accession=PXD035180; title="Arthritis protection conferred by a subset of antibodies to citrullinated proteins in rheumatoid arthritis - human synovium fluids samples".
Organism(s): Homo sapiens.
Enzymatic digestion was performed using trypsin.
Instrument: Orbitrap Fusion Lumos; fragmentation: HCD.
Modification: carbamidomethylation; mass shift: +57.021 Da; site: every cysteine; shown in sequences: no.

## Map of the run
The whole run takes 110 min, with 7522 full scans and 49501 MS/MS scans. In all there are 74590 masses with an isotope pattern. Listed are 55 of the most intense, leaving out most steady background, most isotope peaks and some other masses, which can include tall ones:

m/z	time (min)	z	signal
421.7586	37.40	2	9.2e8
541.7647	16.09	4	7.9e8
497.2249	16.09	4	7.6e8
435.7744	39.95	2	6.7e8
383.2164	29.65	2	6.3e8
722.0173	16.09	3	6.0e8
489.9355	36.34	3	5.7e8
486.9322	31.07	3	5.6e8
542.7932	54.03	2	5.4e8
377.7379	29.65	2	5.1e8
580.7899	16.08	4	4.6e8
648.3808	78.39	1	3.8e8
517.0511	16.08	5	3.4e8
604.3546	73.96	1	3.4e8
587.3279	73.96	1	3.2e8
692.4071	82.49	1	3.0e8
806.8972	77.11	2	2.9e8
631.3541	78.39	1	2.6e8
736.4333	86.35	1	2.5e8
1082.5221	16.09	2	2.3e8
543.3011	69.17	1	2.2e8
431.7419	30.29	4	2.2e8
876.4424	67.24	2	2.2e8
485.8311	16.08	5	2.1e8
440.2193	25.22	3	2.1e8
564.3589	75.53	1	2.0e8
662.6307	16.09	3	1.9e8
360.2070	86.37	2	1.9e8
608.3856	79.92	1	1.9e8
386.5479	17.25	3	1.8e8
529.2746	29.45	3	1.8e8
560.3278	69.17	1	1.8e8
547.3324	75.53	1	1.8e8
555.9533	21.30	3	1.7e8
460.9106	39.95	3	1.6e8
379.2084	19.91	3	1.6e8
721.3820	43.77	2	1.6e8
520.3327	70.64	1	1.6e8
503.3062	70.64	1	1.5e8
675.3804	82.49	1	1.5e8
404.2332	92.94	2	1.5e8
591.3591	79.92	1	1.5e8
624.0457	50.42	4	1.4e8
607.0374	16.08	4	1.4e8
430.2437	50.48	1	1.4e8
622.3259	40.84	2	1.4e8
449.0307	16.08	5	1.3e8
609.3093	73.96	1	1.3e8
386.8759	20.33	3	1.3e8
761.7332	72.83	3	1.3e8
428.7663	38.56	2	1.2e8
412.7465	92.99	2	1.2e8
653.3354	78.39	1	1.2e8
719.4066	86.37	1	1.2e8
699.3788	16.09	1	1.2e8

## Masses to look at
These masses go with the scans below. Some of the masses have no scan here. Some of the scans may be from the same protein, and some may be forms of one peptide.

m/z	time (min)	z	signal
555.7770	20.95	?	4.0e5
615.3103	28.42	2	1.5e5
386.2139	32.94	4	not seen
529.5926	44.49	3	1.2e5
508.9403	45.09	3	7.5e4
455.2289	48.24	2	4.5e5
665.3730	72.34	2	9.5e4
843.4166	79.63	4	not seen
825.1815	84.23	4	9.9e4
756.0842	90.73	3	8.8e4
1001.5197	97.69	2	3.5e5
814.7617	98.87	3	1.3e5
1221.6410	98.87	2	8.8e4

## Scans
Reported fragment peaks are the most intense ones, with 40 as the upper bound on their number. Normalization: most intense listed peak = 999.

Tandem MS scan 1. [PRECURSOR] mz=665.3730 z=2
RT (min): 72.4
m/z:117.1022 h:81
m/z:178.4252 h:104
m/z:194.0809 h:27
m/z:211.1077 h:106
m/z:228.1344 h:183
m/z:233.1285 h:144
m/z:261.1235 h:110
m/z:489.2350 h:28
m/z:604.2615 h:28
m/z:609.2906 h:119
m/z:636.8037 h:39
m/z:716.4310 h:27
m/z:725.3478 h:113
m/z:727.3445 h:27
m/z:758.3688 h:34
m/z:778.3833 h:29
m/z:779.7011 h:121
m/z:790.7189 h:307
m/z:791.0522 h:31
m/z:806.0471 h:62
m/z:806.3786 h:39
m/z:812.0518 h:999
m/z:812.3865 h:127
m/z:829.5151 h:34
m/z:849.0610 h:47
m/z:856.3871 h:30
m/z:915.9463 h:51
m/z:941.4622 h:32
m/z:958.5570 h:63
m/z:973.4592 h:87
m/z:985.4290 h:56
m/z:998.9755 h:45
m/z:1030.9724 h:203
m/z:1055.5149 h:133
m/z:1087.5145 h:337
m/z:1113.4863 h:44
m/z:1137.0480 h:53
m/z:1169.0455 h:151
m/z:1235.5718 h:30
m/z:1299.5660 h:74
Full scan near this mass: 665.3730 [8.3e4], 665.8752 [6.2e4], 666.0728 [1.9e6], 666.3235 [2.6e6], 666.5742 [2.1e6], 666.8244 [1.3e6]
Shortlist:
1) [Carbamyl]-NTLELSNGVIVK | 0.40
2) other | 0.60
Source protein: Apolipoprotein B-100 (APOB, P04114), if the peptide is right
Ion assignments: 716.4310 = y7; 829.5151 = y8; 958.5570 = y9

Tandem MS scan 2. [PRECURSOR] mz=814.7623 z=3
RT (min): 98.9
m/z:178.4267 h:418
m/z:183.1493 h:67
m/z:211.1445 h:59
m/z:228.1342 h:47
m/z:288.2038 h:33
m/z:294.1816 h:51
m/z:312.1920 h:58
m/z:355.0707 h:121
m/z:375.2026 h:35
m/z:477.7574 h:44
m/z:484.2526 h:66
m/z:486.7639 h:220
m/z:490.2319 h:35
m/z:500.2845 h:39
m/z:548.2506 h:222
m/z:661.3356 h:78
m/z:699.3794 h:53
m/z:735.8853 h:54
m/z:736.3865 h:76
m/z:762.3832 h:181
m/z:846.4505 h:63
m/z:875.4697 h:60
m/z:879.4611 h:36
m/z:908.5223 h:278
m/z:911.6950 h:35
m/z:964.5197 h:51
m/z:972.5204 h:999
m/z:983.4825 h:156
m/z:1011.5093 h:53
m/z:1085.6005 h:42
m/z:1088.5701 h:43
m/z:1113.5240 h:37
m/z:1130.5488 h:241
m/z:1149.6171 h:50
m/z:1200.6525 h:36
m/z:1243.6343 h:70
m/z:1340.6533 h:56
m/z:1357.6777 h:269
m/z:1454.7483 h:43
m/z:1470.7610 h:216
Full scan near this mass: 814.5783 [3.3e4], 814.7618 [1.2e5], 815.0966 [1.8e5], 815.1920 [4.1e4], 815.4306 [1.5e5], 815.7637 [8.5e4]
Shortlist:
1) VGINGEANLDFLNIPLTIPEM[Oxidation]R | 0.90
Source protein: Apolipoprotein B-100 (APOB, P04114)
Ion assignments: 183.1493 = internal IP-CO; 211.1445 = internal IP; 228.1342 = internal IN; 294.1816 = internal PLT-H2O; 312.1920 = internal PLT; 375.2026 = internal FLN; 477.7574 = y8-H2O 2+; 484.2526 = y4-CH4SO; 486.7639 = y8 2+; 490.2319 = internal NLDF; 548.2506 = y4; 661.3356 = y5; 762.3832 = y6; 875.4697 = y7; 908.5223 = y8-CH4SO; 972.5204 = y8; 983.4825 = b10; 1085.6005 = y9; 1113.5240 = b11-NH3; 1130.5488 = b11; 1243.6343 = b12; 1340.6533 = b13-NH3; 1357.6777 = b13; 1470.7610 = b14

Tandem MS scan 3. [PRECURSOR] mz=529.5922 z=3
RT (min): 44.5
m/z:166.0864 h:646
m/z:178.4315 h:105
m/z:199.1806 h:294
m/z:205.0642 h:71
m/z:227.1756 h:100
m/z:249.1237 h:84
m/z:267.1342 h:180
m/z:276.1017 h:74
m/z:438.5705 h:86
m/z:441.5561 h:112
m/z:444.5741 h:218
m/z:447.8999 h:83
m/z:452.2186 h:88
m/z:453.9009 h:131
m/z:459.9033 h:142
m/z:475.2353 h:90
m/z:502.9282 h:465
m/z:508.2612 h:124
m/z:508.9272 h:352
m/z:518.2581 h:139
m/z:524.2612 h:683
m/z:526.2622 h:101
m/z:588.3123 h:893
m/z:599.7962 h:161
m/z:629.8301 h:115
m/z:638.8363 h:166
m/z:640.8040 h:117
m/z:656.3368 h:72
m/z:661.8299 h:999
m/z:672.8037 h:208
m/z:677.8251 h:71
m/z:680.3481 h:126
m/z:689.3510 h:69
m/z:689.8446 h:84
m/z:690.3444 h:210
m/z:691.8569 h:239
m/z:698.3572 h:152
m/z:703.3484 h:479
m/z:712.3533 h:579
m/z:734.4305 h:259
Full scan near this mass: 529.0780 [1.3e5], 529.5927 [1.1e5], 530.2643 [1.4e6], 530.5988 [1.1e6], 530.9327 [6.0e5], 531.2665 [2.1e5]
Shortlist:
1) GM[Oxidation]ALFGEGKAEFTGR | 0.90
Source protein: Apolipoprotein B-100 (APOB, P04114)
Ion assignments: 205.0642 = b2; 276.1017 = b3; 508.2612 = prec-CH4SO 3+; 526.2622 = y10 2+; 599.7962 = y11 2+; 656.3368 = y12 2+; 691.8569 = y13 2+

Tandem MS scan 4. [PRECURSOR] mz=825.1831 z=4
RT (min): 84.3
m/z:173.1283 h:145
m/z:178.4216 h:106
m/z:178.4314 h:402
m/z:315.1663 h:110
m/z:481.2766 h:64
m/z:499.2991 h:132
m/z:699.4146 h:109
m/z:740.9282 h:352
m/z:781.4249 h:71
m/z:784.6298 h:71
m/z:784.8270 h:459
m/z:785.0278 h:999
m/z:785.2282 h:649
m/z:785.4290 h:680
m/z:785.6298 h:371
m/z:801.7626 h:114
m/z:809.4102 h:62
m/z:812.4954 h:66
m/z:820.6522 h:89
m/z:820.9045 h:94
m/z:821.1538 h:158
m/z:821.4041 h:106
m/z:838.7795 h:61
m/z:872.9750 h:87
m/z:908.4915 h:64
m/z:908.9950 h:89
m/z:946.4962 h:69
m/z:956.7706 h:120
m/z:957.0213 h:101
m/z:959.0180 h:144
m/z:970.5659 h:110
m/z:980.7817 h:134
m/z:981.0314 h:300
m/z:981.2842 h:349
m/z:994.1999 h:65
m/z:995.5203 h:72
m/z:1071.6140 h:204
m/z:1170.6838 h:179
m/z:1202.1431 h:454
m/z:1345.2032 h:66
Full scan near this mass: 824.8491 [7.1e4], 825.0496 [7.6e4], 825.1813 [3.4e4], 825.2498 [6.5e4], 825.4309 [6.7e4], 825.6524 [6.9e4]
Shortlist:
1) NSLFFSAQPFEITASTNNEGNLKVRFPLR | 0.60
2) other | 0.40
Source protein: Apolipoprotein B-100 (APOB, P04114), if the peptide is right
Ion assignments: 315.1663 = b3; 801.7626 = y21 3+; 872.9750 = y15 2+; 908.4915 = y16 2+; 908.9950 = y16 2+ iso1; 959.0180 = y17 2+; 1202.1431 = y21 2+; 1345.2032 = y24 2+

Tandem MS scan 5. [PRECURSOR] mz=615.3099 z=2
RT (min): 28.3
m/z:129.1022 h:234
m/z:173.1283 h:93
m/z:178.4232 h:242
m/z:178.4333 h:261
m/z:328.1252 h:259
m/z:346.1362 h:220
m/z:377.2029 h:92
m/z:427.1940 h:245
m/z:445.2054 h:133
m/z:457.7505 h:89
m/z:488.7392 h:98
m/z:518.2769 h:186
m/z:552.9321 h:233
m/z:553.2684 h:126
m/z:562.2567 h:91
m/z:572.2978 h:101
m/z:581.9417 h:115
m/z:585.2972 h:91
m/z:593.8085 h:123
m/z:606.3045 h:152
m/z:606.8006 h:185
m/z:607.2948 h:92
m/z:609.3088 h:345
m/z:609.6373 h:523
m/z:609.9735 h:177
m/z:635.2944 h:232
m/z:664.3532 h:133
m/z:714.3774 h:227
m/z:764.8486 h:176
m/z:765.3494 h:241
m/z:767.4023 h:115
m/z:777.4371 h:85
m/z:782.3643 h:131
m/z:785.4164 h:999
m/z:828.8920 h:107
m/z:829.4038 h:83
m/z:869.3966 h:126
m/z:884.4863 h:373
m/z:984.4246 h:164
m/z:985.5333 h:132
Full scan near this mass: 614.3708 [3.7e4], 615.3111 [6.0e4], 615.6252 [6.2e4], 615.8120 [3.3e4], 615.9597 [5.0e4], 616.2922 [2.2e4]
Shortlist:
1) [Carbamyl]-SNTVASLHTEK | 0.90
Source protein: Apolipoprotein B-100 (APOB, P04114)
Ion assignments: 129.1022 = y1-H2O; 328.1252 = b3-H2O; 346.1362 = b3; 377.2029 = y3; 427.1940 = b4-H2O; 445.2054 = b4; 606.3045 = prec-H2O 2+; 606.8006 = prec-NH3 2+; 714.3774 = y6; 767.4023 = y7-H2O; 785.4164 = y7; 884.4863 = y8; 985.5333 = y9

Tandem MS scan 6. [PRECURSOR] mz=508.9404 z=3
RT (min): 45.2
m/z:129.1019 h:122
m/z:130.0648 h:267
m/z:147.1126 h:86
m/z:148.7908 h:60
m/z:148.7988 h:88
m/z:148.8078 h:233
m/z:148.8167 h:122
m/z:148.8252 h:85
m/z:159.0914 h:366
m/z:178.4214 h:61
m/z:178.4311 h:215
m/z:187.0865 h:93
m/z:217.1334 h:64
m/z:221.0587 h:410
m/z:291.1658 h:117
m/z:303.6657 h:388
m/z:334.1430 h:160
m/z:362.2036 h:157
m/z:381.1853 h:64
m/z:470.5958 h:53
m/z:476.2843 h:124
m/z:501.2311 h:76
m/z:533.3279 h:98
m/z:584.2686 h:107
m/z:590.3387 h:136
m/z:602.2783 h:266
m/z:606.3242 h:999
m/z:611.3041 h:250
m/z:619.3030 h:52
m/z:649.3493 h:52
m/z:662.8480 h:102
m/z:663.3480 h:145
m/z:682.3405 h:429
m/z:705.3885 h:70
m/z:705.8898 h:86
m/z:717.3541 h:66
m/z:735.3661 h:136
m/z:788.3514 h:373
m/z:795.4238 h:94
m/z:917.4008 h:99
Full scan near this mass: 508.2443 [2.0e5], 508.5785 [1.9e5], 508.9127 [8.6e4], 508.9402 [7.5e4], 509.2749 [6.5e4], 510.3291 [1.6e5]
Shortlist:
1) [Gln->pyro-Glu]-QSFDLSVKAQYKK | 0.90
Source protein: Apolipoprotein B-100 (APOB, P04114)
Ion assignments: 129.1019 = y1-H2O; 147.1126 = y1; 476.2843 = y8 2+; 590.3387 = y10 2+
Likely also present: KAADDTWEPFASGK, charge 3, m/z 508.24; its peaks: 291.1658 = y3; 362.2036 = y4; 501.2311 = b5; 602.2783 = b6; 606.3242 = y6; 735.3661 = y7; 917.4008 = b8

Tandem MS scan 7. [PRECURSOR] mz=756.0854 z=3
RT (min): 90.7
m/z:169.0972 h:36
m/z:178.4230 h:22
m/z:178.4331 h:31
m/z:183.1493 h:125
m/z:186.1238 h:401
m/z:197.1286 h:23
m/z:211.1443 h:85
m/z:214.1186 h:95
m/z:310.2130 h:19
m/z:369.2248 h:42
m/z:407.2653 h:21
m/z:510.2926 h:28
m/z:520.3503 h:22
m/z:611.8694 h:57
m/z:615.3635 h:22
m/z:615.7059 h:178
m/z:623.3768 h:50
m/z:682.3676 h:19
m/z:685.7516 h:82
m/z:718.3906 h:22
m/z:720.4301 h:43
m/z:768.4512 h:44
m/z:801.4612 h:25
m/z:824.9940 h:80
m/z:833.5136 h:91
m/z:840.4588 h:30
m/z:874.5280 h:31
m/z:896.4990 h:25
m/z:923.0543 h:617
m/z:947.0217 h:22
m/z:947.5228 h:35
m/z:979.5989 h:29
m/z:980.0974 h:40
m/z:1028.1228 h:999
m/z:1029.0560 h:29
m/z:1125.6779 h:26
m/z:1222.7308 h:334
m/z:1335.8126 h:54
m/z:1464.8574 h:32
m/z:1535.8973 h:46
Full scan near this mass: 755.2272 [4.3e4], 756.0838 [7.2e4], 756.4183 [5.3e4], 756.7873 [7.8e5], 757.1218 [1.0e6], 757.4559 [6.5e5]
Shortlist: unassigned

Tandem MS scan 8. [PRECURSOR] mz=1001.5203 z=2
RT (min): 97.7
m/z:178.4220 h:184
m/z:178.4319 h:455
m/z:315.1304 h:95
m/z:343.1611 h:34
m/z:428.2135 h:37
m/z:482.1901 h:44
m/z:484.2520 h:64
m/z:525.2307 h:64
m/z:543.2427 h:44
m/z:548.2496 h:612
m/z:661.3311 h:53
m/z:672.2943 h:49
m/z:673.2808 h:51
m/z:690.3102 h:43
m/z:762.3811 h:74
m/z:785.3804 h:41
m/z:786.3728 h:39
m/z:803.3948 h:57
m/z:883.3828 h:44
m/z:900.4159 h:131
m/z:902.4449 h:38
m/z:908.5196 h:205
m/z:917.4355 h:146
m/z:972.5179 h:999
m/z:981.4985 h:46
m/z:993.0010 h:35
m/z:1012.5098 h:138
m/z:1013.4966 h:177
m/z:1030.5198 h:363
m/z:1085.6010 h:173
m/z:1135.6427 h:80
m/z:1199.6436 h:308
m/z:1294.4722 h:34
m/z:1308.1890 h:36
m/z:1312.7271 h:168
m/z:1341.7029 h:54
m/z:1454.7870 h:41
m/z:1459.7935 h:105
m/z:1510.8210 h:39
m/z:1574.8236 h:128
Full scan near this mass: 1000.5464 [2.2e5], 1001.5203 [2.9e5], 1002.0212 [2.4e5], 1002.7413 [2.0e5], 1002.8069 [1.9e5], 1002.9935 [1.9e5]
Compared with scan 2, the neutral mass is about 440.24 Da lighter. The peaks in common include that scan's y4, y5, y6, y8 and y9. Shifted by that mass: that scan's b10 to 543.2427 (b5 here), b11 to 690.3102 (b6 here), b12 to 803.3948 (b7 here), b13 to 917.4355 (b8 here), b14 to 1030.5198 (b9 here).
Shortlist:
1) EANLDFLNIPLTIPEM[Oxidation]R | 0.98
Source protein: Apolipoprotein B-100 (APOB, P04114)
Ion assignments: 315.1304 = b3; 343.1611 = internal NLD; 428.2135 = b4; 484.2520 = y4-CH4SO; 525.2307 = b5-H2O; 543.2427 = b5; 548.2496 = y4; 661.3311 = y5; 672.2943 = b6-H2O; 673.2808 = b6-NH3; 690.3102 = b6; 762.3811 = y6; 785.3804 = b7-H2O; 786.3728 = b7-NH3; 803.3948 = b7; 900.4159 = b8-NH3; 908.5196 = y8-CH4SO; 917.4355 = b8; 972.5179 = y8; 993.0010 = prec-NH3 2+; 1012.5098 = b9-H2O; 1013.4966 = b9-NH3; 1030.5198 = b9; 1085.6010 = y9; 1135.6427 = y10-CH4SO; 1199.6436 = y10; 1312.7271 = y11; 1341.7029 = b12; 1454.7870 = b13; 1459.7935 = y12; 1510.8210 = y13-CH4SO; 1574.8236 = y13

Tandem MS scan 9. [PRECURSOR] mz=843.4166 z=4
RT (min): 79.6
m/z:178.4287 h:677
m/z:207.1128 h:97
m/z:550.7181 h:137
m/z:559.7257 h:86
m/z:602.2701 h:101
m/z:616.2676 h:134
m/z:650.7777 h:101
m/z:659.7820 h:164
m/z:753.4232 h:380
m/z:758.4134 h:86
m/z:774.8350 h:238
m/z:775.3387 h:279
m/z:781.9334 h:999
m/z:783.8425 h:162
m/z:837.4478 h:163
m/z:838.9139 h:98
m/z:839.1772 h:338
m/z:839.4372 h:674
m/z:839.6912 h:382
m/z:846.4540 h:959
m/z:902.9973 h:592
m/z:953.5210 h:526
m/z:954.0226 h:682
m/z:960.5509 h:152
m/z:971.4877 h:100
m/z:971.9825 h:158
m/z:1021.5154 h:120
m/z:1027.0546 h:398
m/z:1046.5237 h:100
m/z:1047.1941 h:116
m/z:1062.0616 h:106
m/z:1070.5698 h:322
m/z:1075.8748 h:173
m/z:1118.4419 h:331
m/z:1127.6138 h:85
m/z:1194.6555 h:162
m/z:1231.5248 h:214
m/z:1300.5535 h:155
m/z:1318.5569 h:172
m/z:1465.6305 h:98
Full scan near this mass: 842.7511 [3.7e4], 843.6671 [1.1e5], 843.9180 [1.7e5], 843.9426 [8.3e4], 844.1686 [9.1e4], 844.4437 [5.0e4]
Shortlist:
1) FSDEGTHESQISFTIEGPLTSFGLSNKINSK | 0.90
Source protein: Apolipoprotein B-100 (APOB, P04114)
Ion assignments: 207.1128 = a2; 550.7181 = b10-H2O 2+; 559.7257 = b10 2+; 616.2676 = b11 2+; 650.7777 = b12-H2O 2+; 659.7820 = b12 2+; 753.4232 = y14 2+; 774.8350 = b14-H2O 2+; 775.3387 = b14-H2O 2+ iso1; 781.9334 = y15 2+; 783.8425 = b14 2+; 837.4478 = y16-H2O 2+; 838.9139 = prec-H2O 4+; 846.4540 = y16 2+; 902.9973 = y17 2+; 953.5210 = y18 2+; 954.0226 = y18 2+ iso1; 960.5509 = y9; 1027.0546 = y19 2+; 1062.0616 = y20-NH3 2+; 1070.5698 = y20 2+; 1118.4419 = b10; 1194.6555 = y11; 1231.5248 = b11; 1300.5535 = b12-H2O; 1318.5569 = b12; 1465.6305 = b13

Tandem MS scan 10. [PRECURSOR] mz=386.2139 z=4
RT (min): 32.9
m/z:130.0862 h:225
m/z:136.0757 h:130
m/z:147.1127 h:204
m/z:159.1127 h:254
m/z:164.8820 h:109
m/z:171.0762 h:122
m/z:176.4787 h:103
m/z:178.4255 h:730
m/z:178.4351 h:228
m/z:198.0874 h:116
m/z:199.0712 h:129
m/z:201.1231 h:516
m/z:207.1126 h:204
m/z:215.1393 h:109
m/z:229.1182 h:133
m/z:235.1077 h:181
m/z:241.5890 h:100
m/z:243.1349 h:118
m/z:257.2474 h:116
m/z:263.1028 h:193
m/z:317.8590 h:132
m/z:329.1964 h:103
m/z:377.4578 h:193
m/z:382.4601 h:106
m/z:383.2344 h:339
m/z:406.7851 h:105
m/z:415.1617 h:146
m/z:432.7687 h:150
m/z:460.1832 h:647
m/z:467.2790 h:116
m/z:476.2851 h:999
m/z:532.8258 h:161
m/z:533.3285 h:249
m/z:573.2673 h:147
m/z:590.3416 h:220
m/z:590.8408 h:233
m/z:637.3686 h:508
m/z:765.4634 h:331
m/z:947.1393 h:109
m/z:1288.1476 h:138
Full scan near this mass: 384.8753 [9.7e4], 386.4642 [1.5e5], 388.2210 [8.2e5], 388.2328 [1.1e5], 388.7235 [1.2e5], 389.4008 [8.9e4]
Relative to scan 6, this peptide measures about 17.03 Da heavier. Recurring here: that scan's y1, y8 2+ and y10 2+.
Shortlist:
1) QSFDLSVKAQYKK | 0.99
Source protein: Apolipoprotein B-100 (APOB, P04114)
Ion assignments: 130.0862 = y1-NH3; 136.0757 = Imm-Y; 147.1127 = y1; 198.0874 = b2-H2O; 199.0712 = b2-NH3; 201.1231 = internal LS; 207.1126 = internal SF-CO; 229.1182 = internal DL; 235.1077 = internal SF; 263.1028 = internal FD; 317.8590 = y8 3+; 383.2344 = y6 2+; 432.7687 = y7 2+; 460.1832 = b4-H2O; 467.2790 = y8-H2O 2+; 476.2851 = y8 2+; 532.8258 = y9 2+; 573.2673 = b5-H2O; 590.3416 = y10 2+; 590.8408 = y10 2+ iso1; 637.3686 = y5; 765.4634 = y6

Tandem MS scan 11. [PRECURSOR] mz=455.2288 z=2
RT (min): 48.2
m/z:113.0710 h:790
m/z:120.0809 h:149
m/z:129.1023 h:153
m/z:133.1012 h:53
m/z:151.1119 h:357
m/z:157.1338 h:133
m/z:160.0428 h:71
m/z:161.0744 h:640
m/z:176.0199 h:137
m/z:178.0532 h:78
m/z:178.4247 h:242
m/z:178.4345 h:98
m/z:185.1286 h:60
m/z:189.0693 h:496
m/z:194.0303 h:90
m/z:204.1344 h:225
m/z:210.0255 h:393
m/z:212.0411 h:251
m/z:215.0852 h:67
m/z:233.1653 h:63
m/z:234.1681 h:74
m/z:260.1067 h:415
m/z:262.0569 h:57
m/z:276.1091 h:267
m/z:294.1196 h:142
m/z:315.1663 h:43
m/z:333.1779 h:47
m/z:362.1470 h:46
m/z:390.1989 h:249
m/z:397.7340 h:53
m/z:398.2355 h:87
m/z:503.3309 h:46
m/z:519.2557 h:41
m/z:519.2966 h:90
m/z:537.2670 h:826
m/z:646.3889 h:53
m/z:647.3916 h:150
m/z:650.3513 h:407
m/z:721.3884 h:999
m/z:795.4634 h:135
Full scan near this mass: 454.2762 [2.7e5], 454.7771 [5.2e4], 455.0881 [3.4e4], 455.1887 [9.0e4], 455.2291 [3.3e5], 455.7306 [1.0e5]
Shortlist:
1) GMALFGEGK | 0.99
Source protein: Apolipoprotein B-100 (APOB, P04114)
Ion assignments: 120.0809 = Imm-F; 129.1023 = y1-H2O; 157.1338 = internal AL-CO; 161.0744 = a2; 185.1286 = internal AL; 189.0693 = b2; 204.1344 = y2; 260.1067 = b3; 315.1663 = y3-H2O; 333.1779 = y3; 390.1989 = y4; 519.2557 = y5-H2O; 537.2670 = y5; 650.3513 = y6; 721.3884 = y7

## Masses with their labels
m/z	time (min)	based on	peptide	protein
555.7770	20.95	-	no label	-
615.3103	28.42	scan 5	[Carbamyl]-SNTVASLHTEK	APOB
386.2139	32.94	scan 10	QSFDLSVKAQYKK	APOB
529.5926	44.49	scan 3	GM[Oxidation]ALFGEGKAEFTGR	APOB
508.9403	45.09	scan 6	[Gln->pyro-Glu]-QSFDLSVKAQYKK	APOB
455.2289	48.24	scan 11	GMALFGEGK	APOB
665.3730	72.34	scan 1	[Carbamyl]-NTLELSNGVIVK (only a guess)	APOB, if the peptide is right
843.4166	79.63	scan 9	FSDEGTHESQISFTIEGPLTSFGLSNKINSK	APOB
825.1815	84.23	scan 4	NSLFFSAQPFEITASTNNEGNLKVRFPLR (uncertain)	APOB, if the peptide is right
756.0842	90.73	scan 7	no label	-
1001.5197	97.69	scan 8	EANLDFLNIPLTIPEM[Oxidation]R	APOB
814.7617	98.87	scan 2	VGINGEANLDFLNIPLTIPEM[Oxidation]R	APOB
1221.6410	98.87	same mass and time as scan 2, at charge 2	VGINGEANLDFLNIPLTIPEM[Oxidation]R	APOB

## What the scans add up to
- Scans 2, 3, 5, 6, 8, 9, 10 and 11: 7 peptides of Apolipoprotein B-100 (APOB, P04114). These scans cover residues 2854-2864, 2936-2966, 3006-3020, 3115-3136 and 3167-3179 of its 4563 residues. Scans 1 and 4 may belong here too.